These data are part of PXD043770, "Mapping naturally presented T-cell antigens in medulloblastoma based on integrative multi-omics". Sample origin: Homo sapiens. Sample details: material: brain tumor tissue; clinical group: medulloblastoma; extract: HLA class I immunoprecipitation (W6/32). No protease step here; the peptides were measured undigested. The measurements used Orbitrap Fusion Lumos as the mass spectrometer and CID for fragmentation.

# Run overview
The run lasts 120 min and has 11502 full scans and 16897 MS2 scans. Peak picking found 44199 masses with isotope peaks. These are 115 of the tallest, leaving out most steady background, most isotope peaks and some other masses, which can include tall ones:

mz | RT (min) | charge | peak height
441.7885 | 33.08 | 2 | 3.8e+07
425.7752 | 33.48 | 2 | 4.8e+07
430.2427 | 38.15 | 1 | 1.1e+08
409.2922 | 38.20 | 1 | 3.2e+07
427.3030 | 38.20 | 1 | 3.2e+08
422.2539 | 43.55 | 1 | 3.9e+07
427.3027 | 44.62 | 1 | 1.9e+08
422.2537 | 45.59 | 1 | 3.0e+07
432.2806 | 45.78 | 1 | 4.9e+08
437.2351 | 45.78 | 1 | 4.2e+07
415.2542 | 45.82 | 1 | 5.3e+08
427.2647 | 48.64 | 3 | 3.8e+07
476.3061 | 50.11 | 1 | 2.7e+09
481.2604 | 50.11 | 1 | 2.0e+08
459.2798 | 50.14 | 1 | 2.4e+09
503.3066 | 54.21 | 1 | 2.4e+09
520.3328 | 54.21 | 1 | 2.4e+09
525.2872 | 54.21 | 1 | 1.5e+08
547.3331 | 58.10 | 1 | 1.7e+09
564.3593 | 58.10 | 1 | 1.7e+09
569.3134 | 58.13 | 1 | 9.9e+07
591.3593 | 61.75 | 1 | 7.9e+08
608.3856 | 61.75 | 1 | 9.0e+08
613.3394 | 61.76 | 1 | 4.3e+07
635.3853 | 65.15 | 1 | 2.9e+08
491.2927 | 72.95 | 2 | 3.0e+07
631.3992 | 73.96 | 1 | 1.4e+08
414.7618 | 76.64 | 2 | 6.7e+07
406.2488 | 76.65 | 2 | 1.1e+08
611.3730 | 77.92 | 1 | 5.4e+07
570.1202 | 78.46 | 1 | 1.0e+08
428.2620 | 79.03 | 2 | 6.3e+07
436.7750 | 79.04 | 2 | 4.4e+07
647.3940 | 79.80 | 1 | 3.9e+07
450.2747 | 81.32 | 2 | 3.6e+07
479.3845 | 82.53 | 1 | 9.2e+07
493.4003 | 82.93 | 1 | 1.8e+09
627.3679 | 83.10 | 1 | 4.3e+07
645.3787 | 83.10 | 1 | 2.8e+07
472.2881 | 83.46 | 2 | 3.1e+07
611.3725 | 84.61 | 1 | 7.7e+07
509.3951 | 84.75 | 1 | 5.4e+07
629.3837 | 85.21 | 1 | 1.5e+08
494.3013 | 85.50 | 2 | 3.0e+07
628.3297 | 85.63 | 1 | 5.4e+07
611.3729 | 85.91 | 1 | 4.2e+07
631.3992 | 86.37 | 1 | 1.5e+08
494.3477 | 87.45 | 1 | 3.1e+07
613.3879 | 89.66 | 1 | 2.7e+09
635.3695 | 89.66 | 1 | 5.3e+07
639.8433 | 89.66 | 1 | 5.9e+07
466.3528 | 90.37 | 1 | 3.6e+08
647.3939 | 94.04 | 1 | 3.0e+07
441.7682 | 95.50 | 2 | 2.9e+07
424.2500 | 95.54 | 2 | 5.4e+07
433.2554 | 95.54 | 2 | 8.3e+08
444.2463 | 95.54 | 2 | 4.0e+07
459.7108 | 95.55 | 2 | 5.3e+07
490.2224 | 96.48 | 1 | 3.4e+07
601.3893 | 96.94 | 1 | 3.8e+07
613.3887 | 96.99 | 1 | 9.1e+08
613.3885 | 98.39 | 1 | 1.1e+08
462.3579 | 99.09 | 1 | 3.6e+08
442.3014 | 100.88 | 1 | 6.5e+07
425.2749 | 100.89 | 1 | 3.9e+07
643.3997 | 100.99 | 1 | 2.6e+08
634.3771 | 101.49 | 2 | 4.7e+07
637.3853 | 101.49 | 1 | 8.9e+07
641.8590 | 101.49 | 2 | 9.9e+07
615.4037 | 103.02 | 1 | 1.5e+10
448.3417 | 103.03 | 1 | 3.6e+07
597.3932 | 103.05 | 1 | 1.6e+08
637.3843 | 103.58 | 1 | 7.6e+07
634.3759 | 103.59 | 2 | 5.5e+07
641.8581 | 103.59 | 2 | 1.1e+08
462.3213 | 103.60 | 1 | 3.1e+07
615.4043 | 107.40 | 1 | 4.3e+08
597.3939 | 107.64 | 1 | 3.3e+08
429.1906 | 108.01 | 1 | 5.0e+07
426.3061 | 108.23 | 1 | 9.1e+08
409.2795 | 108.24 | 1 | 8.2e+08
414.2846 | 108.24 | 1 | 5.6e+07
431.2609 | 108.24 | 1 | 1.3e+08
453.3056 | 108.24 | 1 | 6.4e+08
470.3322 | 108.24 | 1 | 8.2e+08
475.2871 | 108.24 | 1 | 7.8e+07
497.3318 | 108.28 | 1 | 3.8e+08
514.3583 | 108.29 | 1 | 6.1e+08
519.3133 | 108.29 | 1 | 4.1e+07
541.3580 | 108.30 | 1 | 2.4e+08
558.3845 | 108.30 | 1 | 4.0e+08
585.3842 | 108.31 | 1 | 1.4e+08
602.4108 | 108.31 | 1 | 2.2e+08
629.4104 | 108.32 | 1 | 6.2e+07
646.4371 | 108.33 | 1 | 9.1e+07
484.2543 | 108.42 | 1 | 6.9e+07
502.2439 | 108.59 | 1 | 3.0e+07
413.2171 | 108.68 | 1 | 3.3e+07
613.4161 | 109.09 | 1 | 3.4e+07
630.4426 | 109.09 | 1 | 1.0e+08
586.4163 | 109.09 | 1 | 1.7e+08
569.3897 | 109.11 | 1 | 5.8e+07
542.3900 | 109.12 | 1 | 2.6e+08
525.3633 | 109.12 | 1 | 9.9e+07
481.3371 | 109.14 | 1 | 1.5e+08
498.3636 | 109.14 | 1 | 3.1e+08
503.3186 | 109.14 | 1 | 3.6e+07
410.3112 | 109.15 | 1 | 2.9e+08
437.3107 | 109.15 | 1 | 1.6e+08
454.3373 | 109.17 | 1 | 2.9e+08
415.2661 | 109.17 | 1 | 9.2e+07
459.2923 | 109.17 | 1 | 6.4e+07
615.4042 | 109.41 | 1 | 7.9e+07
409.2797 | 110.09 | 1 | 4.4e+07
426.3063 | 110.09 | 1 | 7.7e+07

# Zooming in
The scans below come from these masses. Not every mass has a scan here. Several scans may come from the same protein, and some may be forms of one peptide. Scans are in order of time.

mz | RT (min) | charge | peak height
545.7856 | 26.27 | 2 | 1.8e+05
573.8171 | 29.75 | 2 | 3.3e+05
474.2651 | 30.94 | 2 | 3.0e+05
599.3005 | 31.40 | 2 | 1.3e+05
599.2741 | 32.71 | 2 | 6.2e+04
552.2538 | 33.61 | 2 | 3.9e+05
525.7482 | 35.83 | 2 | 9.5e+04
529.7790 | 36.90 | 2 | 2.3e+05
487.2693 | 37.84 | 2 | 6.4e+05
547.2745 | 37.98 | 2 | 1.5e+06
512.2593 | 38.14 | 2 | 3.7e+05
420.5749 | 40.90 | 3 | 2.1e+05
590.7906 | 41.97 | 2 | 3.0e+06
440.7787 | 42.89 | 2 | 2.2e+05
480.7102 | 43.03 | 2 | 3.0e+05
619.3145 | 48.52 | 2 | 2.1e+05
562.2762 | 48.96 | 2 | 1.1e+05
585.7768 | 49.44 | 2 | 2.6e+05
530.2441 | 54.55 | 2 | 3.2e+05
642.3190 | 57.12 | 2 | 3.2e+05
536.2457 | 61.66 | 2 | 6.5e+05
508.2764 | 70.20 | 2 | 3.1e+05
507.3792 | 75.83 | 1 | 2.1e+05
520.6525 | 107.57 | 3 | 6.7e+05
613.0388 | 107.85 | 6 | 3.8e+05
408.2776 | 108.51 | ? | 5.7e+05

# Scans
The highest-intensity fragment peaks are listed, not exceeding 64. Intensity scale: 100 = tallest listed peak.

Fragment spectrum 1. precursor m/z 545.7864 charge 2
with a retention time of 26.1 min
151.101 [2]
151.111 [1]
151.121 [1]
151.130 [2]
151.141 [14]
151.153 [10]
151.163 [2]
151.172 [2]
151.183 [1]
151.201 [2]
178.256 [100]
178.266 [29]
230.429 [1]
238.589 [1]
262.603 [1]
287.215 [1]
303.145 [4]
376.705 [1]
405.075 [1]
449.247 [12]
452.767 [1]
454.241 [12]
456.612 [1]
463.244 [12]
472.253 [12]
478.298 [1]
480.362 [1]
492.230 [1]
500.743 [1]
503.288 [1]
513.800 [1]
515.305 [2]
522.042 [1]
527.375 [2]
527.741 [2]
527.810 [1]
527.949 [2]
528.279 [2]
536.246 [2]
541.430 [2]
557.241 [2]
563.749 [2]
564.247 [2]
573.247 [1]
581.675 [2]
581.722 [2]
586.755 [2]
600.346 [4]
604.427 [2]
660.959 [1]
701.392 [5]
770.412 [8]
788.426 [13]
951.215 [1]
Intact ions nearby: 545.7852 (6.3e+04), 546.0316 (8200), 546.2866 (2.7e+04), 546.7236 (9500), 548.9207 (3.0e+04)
Ranking:
  VRDTKTSHF | 0.98
Source protein: DnaJ homolog subfamily C member 11 (DNAJC11, Q9NVH1)
Peaks accounted for: 788.426 = b7+; 454.241 = b4-H2O+; 472.253 = b4+; 463.244 = b8++; 770.412 = b7-H2O+; 701.392 = b6+; 600.346 = b5+; 303.145 = y2+

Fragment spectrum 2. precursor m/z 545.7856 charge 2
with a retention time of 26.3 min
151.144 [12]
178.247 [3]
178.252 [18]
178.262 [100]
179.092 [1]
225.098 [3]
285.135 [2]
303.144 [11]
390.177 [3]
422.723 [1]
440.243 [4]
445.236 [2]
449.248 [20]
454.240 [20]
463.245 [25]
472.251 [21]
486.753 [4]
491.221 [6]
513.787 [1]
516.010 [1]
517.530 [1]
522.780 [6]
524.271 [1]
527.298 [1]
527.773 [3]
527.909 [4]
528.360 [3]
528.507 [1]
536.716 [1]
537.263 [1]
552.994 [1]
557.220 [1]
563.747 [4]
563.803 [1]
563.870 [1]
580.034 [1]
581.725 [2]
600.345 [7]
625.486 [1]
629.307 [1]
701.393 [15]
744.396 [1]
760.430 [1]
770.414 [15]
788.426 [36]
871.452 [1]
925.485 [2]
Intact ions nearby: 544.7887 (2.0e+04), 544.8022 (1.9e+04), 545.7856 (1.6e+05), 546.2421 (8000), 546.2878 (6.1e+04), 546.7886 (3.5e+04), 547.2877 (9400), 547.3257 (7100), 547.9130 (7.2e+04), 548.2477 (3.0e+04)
Ranking:
  RQTTITSHF | 0.75
  VRDTKTSHF | 0.05
The fragments do not clearly separate these candidates.
Source protein: DNA (cytosine-5)-methyltransferase 1 (DNMT1, P26358), if the peptide is right
Peaks accounted for, taking the likeliest candidate: 788.426 = b7+; 463.245 = b8++; 454.240 = b8-H2O++; 701.393 = b6+; 770.414 = b7-H2O+; 303.144 = y2+; 600.345 = b5+; 491.221 = y4+; 390.177 = y3+; 285.135 = y2-H2O+; 925.485 = b8+; 760.430 = a7+

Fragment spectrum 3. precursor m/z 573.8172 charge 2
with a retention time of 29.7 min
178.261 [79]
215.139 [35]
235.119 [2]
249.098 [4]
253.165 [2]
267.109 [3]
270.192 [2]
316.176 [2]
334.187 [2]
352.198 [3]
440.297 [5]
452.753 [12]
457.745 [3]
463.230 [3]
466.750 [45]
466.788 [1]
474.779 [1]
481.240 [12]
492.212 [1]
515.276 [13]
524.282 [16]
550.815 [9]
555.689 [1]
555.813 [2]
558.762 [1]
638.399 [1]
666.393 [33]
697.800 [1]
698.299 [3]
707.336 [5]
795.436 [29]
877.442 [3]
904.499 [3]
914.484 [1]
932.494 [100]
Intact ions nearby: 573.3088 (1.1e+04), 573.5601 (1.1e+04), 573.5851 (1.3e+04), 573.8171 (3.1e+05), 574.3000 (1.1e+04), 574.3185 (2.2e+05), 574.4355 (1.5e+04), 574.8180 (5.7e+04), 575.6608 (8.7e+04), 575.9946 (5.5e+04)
Ranking:
  LRVAPEEHPV | 0.99
Source protein: Actin, cytoplasmic 1 (ACTB, P60709) (or a close relative)
Peaks accounted for: 932.494 = b8+; 466.750 = b8++; 215.139 = y2+; 666.393 = b6+; 795.436 = b7+; 515.276 = b9++; 481.240 = y4+; 440.297 = b4+; 707.336 = y6+; 249.098 = internal-EH-H2O; 904.499 = a8+; 463.230 = y4-H2O+; 352.198 = y3+; 877.442 = y8+; 267.109 = internal-EH; 457.745 = b8-H2O++; 334.187 = y3-H2O+; 270.192 = b2+; 235.119 = internal-HP; 253.165 = b2-NH3+; 638.399 = a6+; 914.484 = b8-H2O+

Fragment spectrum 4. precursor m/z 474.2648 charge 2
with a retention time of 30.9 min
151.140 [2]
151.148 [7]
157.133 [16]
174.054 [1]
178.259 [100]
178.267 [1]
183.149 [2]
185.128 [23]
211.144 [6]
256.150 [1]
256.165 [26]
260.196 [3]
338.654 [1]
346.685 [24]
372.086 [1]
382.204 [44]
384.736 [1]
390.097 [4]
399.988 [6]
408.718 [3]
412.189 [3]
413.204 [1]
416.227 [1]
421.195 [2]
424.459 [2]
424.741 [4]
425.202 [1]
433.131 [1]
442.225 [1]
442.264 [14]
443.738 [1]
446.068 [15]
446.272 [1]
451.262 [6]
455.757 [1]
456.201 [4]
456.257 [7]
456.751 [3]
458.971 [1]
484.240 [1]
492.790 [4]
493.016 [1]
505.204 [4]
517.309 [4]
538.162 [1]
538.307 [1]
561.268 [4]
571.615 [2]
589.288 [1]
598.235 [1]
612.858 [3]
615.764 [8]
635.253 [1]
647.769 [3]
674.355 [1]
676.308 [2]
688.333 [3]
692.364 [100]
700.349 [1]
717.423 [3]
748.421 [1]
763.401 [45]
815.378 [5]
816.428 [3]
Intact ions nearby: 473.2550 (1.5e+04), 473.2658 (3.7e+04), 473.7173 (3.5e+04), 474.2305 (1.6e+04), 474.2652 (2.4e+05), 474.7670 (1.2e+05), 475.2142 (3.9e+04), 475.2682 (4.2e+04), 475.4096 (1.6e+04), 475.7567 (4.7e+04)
Ranking:
  ALAPSTM[Oxidation]KI | 0.99
Source protein: Actin, cytoplasmic 1 (ACTB, P60709) (or a close relative)
Peaks accounted for: 692.364 = y6+; 763.401 = y7+; 382.204 = y7++; 256.165 = b3+; 346.685 = y6++; 185.128 = b2+; 157.133 = a2+; 442.264 = prec-CH4SO++; 561.268 = internal-PSTM[Oxidation]K; 816.428 = b8+; 688.333 = b7+; 408.718 = b8++; 260.196 = y2+; 674.355 = y6-H2O+

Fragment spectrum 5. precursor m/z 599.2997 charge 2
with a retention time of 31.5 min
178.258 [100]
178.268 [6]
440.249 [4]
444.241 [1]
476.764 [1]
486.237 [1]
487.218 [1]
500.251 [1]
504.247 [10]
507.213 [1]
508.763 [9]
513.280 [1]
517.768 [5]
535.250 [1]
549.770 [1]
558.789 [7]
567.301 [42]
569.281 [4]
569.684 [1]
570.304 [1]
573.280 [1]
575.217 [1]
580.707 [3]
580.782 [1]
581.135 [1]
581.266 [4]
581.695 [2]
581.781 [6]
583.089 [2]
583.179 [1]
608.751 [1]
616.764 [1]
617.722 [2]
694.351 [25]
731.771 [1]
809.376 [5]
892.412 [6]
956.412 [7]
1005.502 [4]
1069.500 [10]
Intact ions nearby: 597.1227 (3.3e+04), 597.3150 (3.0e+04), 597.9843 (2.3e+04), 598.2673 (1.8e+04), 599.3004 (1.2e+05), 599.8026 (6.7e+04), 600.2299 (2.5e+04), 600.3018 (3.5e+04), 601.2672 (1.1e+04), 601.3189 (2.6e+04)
Ranking:
  KLM[Oxidation]DLRNEY | 0.99
Source protein: E3 ubiquitin-protein ligase RNF14 (RNF14, Q9UBS8)
Peaks accounted for: 567.301 = prec-CH4SO++; 694.351 = y5+; 1069.500 = y8+; 504.247 = b4+; 508.763 = b8++; 956.412 = y7+; 892.412 = y7-CH4SO+; 809.376 = y6+; 581.266 = y4+; 1005.502 = y8-CH4SO+; 440.249 = b4-CH4SO+; 444.241 = b7++; 535.250 = y8++; 487.218 = b4-NH3+; 486.237 = b4-H2O+; 513.280 = internal-LRNE; 500.251 = b8-NH3++

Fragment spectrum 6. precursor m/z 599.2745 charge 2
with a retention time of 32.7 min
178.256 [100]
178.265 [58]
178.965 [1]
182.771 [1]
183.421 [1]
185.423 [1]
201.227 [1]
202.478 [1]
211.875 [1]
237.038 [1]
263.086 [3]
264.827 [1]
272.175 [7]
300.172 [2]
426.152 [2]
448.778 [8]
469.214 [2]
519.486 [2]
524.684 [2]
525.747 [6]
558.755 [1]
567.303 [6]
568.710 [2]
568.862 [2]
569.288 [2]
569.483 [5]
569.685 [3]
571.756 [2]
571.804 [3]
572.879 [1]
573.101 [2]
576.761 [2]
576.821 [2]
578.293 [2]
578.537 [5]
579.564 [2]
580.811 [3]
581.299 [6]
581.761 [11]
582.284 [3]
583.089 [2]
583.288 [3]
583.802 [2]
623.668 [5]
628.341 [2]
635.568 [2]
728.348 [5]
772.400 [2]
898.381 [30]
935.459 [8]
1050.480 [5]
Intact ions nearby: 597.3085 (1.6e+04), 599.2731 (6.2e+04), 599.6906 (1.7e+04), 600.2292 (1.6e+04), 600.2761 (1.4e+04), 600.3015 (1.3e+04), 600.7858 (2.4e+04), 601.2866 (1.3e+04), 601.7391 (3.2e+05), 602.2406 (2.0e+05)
Ranking:
  WISKQEYDE | 0.95
Source protein: Actin, cytoplasmic 1 (ACTB, P60709) (or a close relative)
Peaks accounted for: 898.381 = y7+; 935.459 = b7+; 272.175 = a2+; 525.747 = b8++; 1050.480 = b8+; 263.086 = y2+; 772.400 = b6+; 426.152 = y3+; 300.172 = b2+

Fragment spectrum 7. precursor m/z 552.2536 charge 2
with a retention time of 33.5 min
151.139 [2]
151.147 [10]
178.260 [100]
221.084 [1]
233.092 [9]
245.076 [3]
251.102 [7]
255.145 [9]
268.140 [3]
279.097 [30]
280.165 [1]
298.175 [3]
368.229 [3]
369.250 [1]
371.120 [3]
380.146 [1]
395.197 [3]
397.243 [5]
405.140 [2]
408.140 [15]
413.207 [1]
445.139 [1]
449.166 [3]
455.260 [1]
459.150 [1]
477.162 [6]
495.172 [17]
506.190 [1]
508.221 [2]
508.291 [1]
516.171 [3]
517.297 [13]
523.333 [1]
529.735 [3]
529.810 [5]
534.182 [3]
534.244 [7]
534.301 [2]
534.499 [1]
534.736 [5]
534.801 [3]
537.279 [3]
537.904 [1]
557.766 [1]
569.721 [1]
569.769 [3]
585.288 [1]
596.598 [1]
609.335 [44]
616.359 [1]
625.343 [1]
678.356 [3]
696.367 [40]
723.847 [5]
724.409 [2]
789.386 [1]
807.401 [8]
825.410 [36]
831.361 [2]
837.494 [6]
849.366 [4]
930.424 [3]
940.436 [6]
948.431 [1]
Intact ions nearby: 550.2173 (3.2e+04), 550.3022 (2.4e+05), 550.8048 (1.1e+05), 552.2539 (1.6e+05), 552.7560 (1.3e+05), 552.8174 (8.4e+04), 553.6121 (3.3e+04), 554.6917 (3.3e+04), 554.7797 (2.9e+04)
Ranking:
  YDESGPSIVH | 0.99
Source protein: Actin, cytoplasmic 1 (ACTB, P60709) (or a close relative)
Peaks accounted for: 609.335 = y6+; 696.367 = y7+; 825.410 = y8+; 279.097 = b2+; 495.172 = b4+; 408.140 = b3+; 255.145 = y2+; 807.401 = y8-H2O+; 251.102 = a2+; 940.436 = y9+; 477.162 = b4-H2O+; 397.243 = internal-PSIV; 849.366 = b8+; 678.356 = y7-H2O+; 245.076 = internal-DE; 534.182 = b5-H2O+; 368.229 = y3+; 930.424 = b9-H2O+; 298.175 = internal-PSI; 534.301 = y5-H2O+; 455.260 = y4+; 413.207 = y8++; 948.431 = b9+; 280.165 = internal-PSI-H2O; 380.146 = a3+

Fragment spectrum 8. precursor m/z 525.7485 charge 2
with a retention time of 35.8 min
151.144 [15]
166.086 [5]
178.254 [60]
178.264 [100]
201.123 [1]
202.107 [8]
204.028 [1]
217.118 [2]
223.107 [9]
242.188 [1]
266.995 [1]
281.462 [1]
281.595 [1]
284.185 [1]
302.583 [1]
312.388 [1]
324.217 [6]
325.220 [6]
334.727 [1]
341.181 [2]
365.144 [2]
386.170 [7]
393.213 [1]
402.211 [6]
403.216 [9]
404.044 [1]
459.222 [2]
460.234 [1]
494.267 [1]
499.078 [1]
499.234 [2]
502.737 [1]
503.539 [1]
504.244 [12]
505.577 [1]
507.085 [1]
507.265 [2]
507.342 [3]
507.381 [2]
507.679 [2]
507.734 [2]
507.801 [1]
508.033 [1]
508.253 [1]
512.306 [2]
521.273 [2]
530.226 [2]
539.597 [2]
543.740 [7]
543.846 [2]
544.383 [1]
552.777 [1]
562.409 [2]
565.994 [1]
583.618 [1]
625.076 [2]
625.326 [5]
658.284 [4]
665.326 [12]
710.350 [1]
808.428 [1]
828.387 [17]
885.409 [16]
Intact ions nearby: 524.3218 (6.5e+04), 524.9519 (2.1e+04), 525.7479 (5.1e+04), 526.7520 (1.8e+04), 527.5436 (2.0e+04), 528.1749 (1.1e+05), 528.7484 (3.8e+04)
Ranking:
  KTYQGSYGF | 0.99
Source protein: Cellular tumor antigen p53 (TP53, P04637)
Peaks accounted for: 828.387 = b7+; 885.409 = b8+; 504.244 = b4-NH3+; 665.326 = b6+; 223.107 = y2+; 386.170 = y3+; 166.086 = y1+; 658.284 = y6+; 521.273 = b4+; 365.144 = internal-GSYG; 530.226 = y5+; 393.213 = b3+

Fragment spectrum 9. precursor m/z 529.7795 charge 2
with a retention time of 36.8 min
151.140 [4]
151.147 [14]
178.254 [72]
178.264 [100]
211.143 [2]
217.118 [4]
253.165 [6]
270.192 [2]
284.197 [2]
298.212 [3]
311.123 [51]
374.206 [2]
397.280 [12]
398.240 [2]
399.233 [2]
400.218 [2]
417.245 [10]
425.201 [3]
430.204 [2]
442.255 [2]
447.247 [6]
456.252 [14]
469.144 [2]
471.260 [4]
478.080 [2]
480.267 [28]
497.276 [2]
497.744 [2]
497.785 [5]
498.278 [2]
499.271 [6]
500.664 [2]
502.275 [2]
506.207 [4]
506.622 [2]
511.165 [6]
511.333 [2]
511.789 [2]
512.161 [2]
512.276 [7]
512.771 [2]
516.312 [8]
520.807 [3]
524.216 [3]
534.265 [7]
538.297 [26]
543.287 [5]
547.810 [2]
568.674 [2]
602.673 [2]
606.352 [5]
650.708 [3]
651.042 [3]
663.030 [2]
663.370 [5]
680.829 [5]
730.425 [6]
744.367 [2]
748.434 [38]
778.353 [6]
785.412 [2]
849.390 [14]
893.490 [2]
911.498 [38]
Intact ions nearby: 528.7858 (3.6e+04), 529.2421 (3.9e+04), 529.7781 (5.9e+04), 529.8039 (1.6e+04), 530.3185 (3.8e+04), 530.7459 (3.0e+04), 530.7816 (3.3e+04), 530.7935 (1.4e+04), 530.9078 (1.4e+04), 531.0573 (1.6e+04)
Ranking:
  VTHTVPIYE | 0.80
Source protein: Actin, cytoplasmic 1 (ACTB, P60709) (or a close relative), if the peptide is right
Peaks accounted for: 311.123 = y2+; 748.434 = b7+; 911.498 = b8+; 538.297 = b5+; 456.252 = b8++; 447.247 = b8-H2O++; 730.425 = b7-H2O+; 374.206 = internal-PIY; 893.490 = b8-H2O+

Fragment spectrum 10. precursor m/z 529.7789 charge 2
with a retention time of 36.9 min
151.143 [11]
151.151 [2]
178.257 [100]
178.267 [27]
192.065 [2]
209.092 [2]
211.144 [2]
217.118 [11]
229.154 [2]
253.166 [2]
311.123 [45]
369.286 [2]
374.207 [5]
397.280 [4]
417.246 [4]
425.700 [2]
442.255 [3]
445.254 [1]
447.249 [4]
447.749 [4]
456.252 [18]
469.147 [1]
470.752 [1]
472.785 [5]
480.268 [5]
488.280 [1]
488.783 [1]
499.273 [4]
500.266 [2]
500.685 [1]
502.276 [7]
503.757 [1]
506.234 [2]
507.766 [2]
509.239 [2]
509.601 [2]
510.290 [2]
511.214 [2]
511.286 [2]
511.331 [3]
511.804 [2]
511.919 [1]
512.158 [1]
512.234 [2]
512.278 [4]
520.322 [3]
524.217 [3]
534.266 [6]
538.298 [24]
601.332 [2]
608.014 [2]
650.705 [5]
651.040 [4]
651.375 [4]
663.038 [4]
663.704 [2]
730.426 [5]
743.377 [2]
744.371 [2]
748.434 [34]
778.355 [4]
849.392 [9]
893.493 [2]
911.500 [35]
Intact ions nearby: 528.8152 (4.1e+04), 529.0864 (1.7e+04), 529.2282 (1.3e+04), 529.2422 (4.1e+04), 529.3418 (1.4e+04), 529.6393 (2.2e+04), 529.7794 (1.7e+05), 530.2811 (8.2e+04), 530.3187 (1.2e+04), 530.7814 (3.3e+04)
Ranking:
  VTHTVPIYE | 0.85
Source protein: Actin, cytoplasmic 1 (ACTB, P60709) (or a close relative)
Peaks accounted for: 311.123 = y2+; 911.500 = b8+; 748.434 = b7+; 538.298 = b5+; 456.252 = b8++; 374.207 = internal-PIY; 730.426 = b7-H2O+; 447.749 = b8-H2O++ M+1; 447.249 = b8-H2O++; 893.493 = b8-H2O+

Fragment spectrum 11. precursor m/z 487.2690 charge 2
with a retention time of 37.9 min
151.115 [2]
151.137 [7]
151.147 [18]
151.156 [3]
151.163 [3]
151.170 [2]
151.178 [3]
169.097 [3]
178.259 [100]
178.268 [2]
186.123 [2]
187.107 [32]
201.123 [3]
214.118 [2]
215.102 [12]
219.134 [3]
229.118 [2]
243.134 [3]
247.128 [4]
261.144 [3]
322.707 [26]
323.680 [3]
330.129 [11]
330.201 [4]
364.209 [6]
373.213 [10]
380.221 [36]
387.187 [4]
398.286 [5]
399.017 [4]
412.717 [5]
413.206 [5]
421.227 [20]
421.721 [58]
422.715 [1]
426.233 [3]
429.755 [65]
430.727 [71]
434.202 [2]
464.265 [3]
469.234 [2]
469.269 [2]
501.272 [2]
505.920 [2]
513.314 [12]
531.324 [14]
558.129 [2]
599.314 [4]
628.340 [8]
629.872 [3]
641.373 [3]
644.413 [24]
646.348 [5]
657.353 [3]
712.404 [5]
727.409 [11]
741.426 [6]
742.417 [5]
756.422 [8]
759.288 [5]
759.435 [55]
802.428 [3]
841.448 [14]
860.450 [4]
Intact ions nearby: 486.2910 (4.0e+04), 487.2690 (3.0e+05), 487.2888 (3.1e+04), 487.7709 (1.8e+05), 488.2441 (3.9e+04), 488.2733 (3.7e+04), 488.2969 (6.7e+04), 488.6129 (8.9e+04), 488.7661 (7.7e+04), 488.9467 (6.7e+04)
Ranking:
  DVDIRKDL | 0.99
Source protein: Actin, cytoplasmic 1 (ACTB, P60709) (or a close relative)
Peaks accounted for: 429.755 = y7++; 421.721 = b7++; 759.435 = y6+; 380.221 = y6++; 187.107 = a2+; 322.707 = y5++; 644.413 = y5+; 531.324 = y4+; 215.102 = b2+; 513.314 = y4-H2O+; 727.409 = b6+; 330.129 = b3+; 364.209 = b6++; 741.426 = y6-H2O+; 413.206 = b7-NH3++; 412.717 = b7-H2O++; 398.286 = internal-IRK; 599.314 = b5+; 247.128 = y2+; 229.118 = y2-H2O+

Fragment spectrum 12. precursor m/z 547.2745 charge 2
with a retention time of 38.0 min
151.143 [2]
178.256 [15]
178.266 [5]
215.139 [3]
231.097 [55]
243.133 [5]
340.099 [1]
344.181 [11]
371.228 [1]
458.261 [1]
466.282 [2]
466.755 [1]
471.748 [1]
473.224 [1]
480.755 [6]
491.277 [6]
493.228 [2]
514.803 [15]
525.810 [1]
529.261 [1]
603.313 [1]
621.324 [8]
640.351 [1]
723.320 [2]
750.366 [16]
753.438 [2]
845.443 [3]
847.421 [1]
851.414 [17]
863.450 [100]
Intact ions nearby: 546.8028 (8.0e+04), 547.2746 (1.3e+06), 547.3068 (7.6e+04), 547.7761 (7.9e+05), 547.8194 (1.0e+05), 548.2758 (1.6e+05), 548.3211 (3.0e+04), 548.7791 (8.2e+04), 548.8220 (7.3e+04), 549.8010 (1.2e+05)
Ranking:
  LEKSYELPD | 0.99
Source protein: Actin, cytoplasmic 1 (ACTB, P60709) (or a close relative)
Peaks accounted for: 863.450 = b7+; 231.097 = y2+; 851.414 = y7+; 750.366 = b6+; 344.181 = y3+; 621.324 = b5+; 480.755 = b8++; 243.133 = b2+; 845.443 = b7-H2O+; 215.139 = a2+; 723.320 = y6+; 493.228 = internal-SYEL; 473.224 = y4+; 371.228 = b3+; 458.261 = b4+; 471.748 = b8-H2O++; 603.313 = b5-H2O+

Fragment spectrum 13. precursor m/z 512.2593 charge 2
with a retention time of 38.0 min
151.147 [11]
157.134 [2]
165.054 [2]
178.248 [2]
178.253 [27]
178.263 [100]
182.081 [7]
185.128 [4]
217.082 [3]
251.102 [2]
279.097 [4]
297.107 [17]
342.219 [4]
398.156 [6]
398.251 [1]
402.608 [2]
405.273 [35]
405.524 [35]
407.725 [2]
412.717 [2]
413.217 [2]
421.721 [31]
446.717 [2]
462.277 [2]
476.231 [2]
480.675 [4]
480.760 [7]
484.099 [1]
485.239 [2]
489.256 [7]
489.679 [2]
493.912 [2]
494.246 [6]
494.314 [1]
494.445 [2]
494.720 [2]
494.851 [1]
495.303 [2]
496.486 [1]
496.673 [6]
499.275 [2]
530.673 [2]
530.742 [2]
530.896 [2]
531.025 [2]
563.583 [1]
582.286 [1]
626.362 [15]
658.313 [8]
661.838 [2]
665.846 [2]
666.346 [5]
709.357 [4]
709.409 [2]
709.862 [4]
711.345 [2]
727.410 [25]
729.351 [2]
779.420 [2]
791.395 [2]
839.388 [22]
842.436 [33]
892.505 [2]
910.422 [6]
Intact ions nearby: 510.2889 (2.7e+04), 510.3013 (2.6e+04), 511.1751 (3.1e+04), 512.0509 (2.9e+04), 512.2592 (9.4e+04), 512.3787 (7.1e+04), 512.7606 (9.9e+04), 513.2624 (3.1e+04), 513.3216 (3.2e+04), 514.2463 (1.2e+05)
Ranking:
  LAGRDLTDY | 0.99
Source protein: Actin, cytoplasmic 1 (ACTB, P60709) (or a close relative)
Peaks accounted for: 842.436 = b8+; 421.721 = b8++; 727.410 = b7+; 839.388 = y7+; 297.107 = y2+; 626.362 = b6+; 182.081 = y1+; 910.422 = y8+; 398.156 = y3+; 185.128 = b2+; 279.097 = y2-H2O+; 157.134 = a2+; 412.717 = b8-H2O++; 398.251 = b4+

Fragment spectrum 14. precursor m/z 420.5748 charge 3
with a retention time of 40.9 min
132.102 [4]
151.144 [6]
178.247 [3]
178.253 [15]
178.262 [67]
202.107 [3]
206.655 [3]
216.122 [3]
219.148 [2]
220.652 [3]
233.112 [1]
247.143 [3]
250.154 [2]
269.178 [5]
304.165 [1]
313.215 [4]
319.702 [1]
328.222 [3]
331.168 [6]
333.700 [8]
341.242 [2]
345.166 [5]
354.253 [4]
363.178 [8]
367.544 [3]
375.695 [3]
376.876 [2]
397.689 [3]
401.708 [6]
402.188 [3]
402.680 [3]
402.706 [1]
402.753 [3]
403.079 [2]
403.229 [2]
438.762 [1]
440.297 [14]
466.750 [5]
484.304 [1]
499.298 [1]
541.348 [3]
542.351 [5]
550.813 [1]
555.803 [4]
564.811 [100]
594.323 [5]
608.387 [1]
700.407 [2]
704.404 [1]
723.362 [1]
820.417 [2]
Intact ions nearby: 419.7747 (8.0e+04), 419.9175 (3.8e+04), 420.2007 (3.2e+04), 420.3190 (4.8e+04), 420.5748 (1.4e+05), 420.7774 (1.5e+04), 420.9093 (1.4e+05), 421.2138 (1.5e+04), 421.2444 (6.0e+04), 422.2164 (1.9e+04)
Relative to scan 3, the neutral mass is about 113.08 Da heavier. Shared peaks include scan 3's b4+ and b8++. Moved by the same mass: scan 3's y2+ to 328.222 (y3+ here), y4+ to 594.323 (y5+ here), y6+ to 820.417 (y7+ here).
Ranking:
  LRVAPEEHPVL | 0.99
Source protein: Actin, cytoplasmic 1 (ACTB, P60709) (or a close relative)
Peaks accounted for: 564.811 = b10++; 440.297 = b4+; 333.700 = b6++; 401.708 = y7-H2O++; 594.323 = y5+; 269.178 = b5++; 466.750 = b8++; 132.102 = y1+; 555.803 = b10-H2O++; 220.652 = b4++; 328.222 = y3+; 820.417 = y7+; 723.362 = y6+

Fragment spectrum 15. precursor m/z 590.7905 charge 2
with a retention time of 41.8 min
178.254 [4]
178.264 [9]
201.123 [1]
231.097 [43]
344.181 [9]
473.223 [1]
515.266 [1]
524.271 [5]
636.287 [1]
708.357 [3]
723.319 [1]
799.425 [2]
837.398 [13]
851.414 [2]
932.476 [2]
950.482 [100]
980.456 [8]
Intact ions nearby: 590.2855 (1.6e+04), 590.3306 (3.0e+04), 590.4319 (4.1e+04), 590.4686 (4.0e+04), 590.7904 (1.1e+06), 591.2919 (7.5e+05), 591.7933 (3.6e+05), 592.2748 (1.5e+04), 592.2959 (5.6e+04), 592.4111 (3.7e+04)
Compared with scan 12, the neutral mass is about 87.03 Da heavier. Shared peaks include that scan's y2+, y3+, y4+, y6+ and y7+. Shifted by that mass, divided by the ion's charge: that scan's b5+ to 708.357 (b6+ here), b6+ to 837.398 (b7+ here), b7+ to 950.482 (b8+ here), b8++ to 524.271 (b9++ here).
Ranking:
  SLEKSYELPD | 0.99
Source protein: Actin, cytoplasmic 1 (ACTB, P60709) (or a close relative)
Peaks accounted for: 950.482 = b8+; 231.097 = y2+; 837.398 = b7+; 344.181 = y3+; 980.456 = y8+; 524.271 = b9++; 708.357 = b6+; 851.414 = y7+; 932.476 = b8-H2O+; 473.223 = y4+; 723.319 = y6+; 201.123 = b2+; 636.287 = y5+; 515.266 = b9-H2O++

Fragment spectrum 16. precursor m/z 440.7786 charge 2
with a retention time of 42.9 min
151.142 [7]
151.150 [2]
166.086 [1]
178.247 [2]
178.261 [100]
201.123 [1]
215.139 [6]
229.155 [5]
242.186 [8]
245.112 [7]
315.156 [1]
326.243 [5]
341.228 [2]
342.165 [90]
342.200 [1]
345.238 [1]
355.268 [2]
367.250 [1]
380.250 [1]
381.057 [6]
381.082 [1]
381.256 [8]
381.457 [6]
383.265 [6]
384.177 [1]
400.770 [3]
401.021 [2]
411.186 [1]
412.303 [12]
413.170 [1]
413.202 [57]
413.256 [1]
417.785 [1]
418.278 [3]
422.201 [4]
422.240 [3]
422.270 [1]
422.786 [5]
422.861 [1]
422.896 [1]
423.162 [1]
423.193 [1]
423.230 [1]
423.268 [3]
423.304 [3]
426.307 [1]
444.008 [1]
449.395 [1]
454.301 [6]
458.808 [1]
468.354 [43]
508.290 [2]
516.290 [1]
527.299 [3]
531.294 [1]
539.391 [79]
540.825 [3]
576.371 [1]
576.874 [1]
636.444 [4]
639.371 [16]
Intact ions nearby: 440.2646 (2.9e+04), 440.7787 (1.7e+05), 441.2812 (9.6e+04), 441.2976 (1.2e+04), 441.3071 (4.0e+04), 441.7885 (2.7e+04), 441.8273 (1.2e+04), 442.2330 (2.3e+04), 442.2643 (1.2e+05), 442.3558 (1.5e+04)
Ranking:
  IKIIAPPE | 0.99
Source protein: Actin, cytoplasmic 1 (ACTB, P60709) (or a close relative)
Peaks accounted for: 342.165 = y3+; 539.391 = b5+; 413.202 = y4+; 468.354 = b4+; 639.371 = y6+; 242.186 = b2+; 245.112 = y2+; 636.444 = b6+; 355.268 = b3+; 426.307 = internal-KIIA; 367.250 = b7++

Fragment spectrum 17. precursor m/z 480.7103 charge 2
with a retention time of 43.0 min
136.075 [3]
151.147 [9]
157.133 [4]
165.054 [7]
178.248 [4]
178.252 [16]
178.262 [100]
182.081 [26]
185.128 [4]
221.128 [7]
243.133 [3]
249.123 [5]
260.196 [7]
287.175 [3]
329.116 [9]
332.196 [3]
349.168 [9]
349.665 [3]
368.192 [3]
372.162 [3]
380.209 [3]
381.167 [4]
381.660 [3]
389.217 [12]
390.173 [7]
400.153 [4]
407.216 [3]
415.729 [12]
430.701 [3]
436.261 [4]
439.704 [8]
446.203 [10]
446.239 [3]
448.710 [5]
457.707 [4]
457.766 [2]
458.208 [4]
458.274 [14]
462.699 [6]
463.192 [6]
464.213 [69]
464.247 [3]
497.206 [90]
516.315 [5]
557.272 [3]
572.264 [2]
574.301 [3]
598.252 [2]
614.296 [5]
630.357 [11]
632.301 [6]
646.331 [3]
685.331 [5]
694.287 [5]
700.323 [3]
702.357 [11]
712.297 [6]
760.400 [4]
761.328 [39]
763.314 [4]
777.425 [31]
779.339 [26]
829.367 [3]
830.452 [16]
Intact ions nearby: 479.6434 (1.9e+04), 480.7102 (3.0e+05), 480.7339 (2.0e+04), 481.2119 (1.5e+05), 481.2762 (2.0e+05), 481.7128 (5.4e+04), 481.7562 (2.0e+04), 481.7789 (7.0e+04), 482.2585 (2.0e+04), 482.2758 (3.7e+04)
Ranking:
  TFNTPAM[Oxidation]Y | 0.99
Source protein: Actin, cytoplasmic 1 (ACTB, P60709) (or a close relative)
Peaks accounted for: 497.206 = y4+; 464.213 = b4+; 761.328 = b7-H2O+; 779.339 = b7+; 182.081 = y1+; 446.203 = b4-H2O+; 329.116 = y2+; 221.128 = a2+; 632.301 = b6+; 712.297 = y6+; 249.123 = b2+; 448.710 = prec-CH4SO++; 614.296 = b6-H2O+; 694.287 = y6-H2O+; 400.153 = y3+; 136.075 = Imm-Y; 598.252 = y5+
Further peaks fit a co-eluting peptide: ALFNGAQKL (2+, m/z 481.28): 185.128 = b2+; 260.196 = y2+; 332.196 = b3+; 446.239 = b4+; 516.315 = y5+; 574.301 = b6+; 630.357 = y6+; 702.357 = b7+; 777.425 = y7+; 830.452 = b8+

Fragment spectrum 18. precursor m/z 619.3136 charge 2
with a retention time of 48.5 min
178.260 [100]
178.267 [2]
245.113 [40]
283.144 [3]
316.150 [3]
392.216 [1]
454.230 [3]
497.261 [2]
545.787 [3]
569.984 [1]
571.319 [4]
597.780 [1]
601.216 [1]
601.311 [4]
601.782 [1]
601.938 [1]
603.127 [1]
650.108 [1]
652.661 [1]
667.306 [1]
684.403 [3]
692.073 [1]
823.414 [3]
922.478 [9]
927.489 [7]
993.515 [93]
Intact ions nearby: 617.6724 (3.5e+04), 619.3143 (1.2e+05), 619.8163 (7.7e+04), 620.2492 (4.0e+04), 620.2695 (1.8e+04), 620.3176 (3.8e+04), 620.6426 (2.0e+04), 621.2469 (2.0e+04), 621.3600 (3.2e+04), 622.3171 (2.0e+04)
Ranking:
  FYNELRVAPE | 0.99
Source protein: Actin, cytoplasmic 1 (ACTB, P60709) (or a close relative)
Peaks accounted for: 993.515 = b8+; 245.113 = y2+; 922.478 = b7+; 927.489 = y8+; 571.319 = y5+; 823.414 = b6+; 545.787 = b9++; 316.150 = y3+; 283.144 = a2+; 684.403 = y6+; 497.261 = b8++; 667.306 = b5+

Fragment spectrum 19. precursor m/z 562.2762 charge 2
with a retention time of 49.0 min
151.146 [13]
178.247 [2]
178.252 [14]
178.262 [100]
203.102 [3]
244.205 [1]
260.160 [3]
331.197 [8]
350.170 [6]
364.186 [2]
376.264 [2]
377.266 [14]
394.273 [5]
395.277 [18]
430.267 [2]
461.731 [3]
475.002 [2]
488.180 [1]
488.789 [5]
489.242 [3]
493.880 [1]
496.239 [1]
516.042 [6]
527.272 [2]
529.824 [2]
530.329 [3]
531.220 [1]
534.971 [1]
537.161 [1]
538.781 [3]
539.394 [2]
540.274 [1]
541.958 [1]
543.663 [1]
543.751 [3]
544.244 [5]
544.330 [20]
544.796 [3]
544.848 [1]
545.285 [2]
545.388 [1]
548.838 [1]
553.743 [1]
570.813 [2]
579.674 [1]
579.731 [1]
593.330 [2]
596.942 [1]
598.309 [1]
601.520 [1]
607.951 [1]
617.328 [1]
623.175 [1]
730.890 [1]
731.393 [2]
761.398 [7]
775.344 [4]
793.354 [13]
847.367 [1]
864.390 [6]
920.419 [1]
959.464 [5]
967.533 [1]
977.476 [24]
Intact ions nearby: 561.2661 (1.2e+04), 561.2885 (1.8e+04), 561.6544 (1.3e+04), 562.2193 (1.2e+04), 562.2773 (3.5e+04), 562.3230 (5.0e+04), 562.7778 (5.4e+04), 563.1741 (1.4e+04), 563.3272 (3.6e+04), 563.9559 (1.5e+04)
Ranking:
  NTPAM[Oxidation]YVAIQ | 0.99
Source protein: Actin, cytoplasmic 1 (ACTB, P60709) (or a close relative)
Peaks accounted for: 977.476 = b9+; 793.354 = b7+; 331.197 = y3+; 864.390 = b8+; 959.464 = b9-H2O+; 775.344 = b7-H2O+; 260.160 = y2+; 430.267 = y4+; 593.330 = y5+; 847.367 = b8-NH3+; 531.220 = b5+

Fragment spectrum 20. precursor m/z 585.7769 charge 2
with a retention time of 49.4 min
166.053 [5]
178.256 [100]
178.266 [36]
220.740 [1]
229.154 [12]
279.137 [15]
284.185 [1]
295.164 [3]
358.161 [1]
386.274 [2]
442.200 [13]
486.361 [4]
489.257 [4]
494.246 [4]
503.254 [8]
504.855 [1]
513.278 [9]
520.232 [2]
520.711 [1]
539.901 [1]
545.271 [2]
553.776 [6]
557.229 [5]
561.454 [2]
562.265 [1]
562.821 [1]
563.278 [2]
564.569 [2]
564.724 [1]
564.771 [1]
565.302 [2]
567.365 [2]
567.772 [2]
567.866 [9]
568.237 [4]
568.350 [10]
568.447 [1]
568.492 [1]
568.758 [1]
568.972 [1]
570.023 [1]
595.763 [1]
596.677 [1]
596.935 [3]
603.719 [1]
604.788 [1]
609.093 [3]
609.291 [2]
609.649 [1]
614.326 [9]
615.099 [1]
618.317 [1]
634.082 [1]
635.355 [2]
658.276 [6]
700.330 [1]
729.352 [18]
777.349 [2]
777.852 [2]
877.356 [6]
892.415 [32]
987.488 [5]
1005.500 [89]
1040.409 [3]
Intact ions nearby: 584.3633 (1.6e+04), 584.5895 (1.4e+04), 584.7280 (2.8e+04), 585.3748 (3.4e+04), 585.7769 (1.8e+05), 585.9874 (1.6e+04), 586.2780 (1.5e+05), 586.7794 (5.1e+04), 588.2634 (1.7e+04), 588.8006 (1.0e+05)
Ranking:
  AGRDLTDYLM[Oxidation] | 0.99
Source protein: Actin, cytoplasmic 1 (ACTB, P60709) (or a close relative)
Peaks accounted for: 1005.500 = b9+; 892.415 = b8+; 729.352 = b7+; 279.137 = y2+; 442.200 = y3+; 614.326 = b6+; 513.278 = b5+; 503.254 = b9++; 553.776 = prec-CH4SO++; 658.276 = y5+; 987.488 = b9-H2O+; 166.053 = y1+; 557.229 = y4+; 494.246 = b9-H2O++

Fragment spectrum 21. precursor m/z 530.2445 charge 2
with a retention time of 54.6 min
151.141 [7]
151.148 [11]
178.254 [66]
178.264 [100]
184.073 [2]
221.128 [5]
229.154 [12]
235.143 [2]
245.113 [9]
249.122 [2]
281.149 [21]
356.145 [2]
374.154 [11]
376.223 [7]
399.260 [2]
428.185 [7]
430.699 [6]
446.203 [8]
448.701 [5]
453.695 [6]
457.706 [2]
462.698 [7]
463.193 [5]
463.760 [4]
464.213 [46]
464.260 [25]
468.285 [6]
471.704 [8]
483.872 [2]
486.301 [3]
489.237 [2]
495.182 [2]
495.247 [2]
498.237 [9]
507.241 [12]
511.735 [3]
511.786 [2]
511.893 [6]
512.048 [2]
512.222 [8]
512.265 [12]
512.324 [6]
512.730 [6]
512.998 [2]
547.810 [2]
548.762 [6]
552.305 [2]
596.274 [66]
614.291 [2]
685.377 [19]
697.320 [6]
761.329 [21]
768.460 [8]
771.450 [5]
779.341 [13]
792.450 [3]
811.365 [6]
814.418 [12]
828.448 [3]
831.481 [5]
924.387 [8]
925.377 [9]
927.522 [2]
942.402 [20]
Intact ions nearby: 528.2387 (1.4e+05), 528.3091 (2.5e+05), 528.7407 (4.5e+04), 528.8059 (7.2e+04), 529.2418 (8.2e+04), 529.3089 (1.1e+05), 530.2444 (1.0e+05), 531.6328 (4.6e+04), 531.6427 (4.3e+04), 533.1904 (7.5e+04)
Compared with scan 17, the neutral mass is about 99.07 Da heavier. Shared peaks include scan 17's b2+, b4+ and b7+. Shifted by that mass: that scan's y1+ to 281.149 (y2+ here), y2+ to 428.185 (y3+ here), y4+ to 596.274 (y5+ here), y5+ to 697.320 (y6+ here), y6+ to 811.365 (y7+ here).
Ranking:
  TFNTPAM[Oxidation]YV | 0.99
Source protein: Actin, cytoplasmic 1 (ACTB, P60709) (or a close relative)
Peaks accounted for: 596.274 = y5+; 464.213 = b4+; 761.329 = b7-H2O+; 281.149 = y2+; 942.402 = b8+; 779.341 = b7+; 925.377 = b8-NH3+; 924.387 = b8-H2O+; 446.203 = b4-H2O+; 428.185 = y3+; 697.320 = y6+; 811.365 = y7+; 221.128 = a2+; 614.291 = b6-H2O+; 249.122 = b2+

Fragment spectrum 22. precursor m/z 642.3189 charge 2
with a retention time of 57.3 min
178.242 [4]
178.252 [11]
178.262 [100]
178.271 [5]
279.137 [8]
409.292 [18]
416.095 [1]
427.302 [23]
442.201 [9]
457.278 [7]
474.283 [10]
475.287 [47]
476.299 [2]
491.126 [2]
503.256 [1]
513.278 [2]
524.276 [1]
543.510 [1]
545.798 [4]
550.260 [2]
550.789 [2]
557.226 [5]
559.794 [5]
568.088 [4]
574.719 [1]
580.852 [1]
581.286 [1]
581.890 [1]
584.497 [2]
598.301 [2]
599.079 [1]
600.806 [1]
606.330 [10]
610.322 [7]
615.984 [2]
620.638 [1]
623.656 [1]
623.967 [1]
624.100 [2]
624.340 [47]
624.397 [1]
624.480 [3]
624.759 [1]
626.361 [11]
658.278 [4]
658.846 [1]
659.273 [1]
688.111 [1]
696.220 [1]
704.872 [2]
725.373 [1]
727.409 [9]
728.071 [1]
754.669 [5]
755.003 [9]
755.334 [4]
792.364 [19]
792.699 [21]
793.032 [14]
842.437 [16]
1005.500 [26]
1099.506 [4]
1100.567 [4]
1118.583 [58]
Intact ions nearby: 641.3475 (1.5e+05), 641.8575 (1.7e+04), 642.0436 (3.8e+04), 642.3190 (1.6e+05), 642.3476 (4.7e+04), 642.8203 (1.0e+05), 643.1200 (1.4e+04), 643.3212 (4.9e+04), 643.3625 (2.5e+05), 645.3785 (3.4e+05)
Against scan 20, this peptide measures about 113.08 Da heavier. The peaks in common include scan 20's y2+, y3+, y4+ and y5+. Shifted by that mass: scan 20's b5+ to 626.361 (b6+ here), b6+ to 727.409 (b7+ here), b7+ to 842.437 (b8+ here), b8+ to 1005.500 (b9+ here), b9+ to 1118.583 (b10+ here).
Ranking:
  LAGRDLTDYLM[Oxidation] | 0.99
Source protein: Actin, cytoplasmic 1 (ACTB, P60709) (or a close relative)
Peaks accounted for: 1118.583 = b10+; 1005.500 = b9+; 842.437 = b8+; 626.361 = b6+; 727.409 = b7+; 442.201 = y3+; 279.137 = y2+; 610.322 = prec-CH4SO++; 559.794 = b10++; 557.226 = y4+; 658.278 = y5+; 1100.567 = b10-H2O+; 1099.506 = y9+; 550.789 = b10-H2O++; 513.278 = b5+; 550.260 = y9++; 503.256 = b9++

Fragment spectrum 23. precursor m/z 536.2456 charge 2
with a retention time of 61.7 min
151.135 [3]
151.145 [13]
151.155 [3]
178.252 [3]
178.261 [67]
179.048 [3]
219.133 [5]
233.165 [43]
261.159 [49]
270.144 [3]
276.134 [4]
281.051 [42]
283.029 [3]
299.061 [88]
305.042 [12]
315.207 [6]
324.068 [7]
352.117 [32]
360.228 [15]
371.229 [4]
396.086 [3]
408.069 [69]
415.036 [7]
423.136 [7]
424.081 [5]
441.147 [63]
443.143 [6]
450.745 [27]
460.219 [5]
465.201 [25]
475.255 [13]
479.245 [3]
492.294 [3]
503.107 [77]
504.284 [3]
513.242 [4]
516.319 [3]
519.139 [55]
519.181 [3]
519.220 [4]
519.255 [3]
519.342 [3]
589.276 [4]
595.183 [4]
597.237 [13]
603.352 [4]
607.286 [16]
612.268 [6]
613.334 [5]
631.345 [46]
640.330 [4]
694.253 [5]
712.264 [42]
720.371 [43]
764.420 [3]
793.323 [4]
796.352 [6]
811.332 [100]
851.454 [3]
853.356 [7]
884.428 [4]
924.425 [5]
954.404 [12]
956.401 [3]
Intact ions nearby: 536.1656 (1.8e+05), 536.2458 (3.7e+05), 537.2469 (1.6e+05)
Ranking:
  FQPSFLGM[Oxidation]E | 0.45
  FQPSFIGM[Oxidation]E | 0.45
The I/L forms fit the peaks equally well.
Source protein: Actin, cytoplasmic 1 (ACTB, P60709) (or a close relative)
Peaks accounted for, taking the likeliest candidate: 720.371 = b6+; 352.117 = y3+; 465.201 = y4+; 607.286 = b5+; 612.268 = y5+; 796.352 = y7+; 924.425 = b8+; 460.219 = b4+; 276.134 = b2+; 589.276 = b5-H2O+

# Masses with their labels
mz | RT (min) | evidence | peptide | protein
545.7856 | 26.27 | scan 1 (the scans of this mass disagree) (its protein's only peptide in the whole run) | VRDTKTSHF | DNAJC11 (rests on one peptide)
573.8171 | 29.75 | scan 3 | LRVAPEEHPV | ACTB (or a close relative)
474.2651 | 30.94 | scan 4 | ALAPSTM[Oxidation]KI | ACTB (or a close relative)
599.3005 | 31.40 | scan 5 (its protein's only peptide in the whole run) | KLM[Oxidation]DLRNEY | RNF14 (rests on one peptide)
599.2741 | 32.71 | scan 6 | WISKQEYDE | ACTB (or a close relative)
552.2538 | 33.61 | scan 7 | YDESGPSIVH | ACTB (or a close relative)
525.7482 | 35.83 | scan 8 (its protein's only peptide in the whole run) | KTYQGSYGF | TP53 (rests on one peptide)
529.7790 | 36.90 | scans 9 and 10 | VTHTVPIYE | ACTB (or a close relative)
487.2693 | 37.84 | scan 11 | DVDIRKDL | ACTB (or a close relative)
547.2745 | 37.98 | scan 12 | LEKSYELPD | ACTB (or a close relative)
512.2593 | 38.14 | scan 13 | LAGRDLTDY | ACTB (or a close relative)
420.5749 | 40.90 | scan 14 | LRVAPEEHPVL | ACTB (or a close relative)
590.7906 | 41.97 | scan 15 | SLEKSYELPD | ACTB (or a close relative)
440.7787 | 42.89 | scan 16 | IKIIAPPE | ACTB (or a close relative)
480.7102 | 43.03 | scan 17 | TFNTPAM[Oxidation]Y | ACTB (or a close relative)
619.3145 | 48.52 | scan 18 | FYNELRVAPE | ACTB (or a close relative)
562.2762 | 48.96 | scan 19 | NTPAM[Oxidation]YVAIQ | ACTB (or a close relative)
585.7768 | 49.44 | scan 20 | AGRDLTDYLM[Oxidation] | ACTB (or a close relative)
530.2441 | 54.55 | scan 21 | TFNTPAM[Oxidation]YV | ACTB (or a close relative)
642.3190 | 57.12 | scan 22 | LAGRDLTDYLM[Oxidation] | ACTB (or a close relative)
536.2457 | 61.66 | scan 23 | FQPSFLGM[Oxidation]E (I or L uncertain) | ACTB (or a close relative)
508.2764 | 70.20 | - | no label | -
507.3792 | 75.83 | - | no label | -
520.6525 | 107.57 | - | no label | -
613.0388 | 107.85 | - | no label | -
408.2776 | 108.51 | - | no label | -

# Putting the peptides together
- Scans 3, 4, 6, 7, 10, 11, 12, 13, 14, 15, 16, 17, 18, 19, 20, 21, 22 and 23: 18 peptides of Actin, cytoplasmic 1 (ACTB, P60709). These scans cover residues 90-104, 126-137, 159-167, 180-190, 235-244, 262-270, 286-293, 319-334 and 356-371 of its 375 residues. Each could also come from a close relative. Scan 9 may belong here too.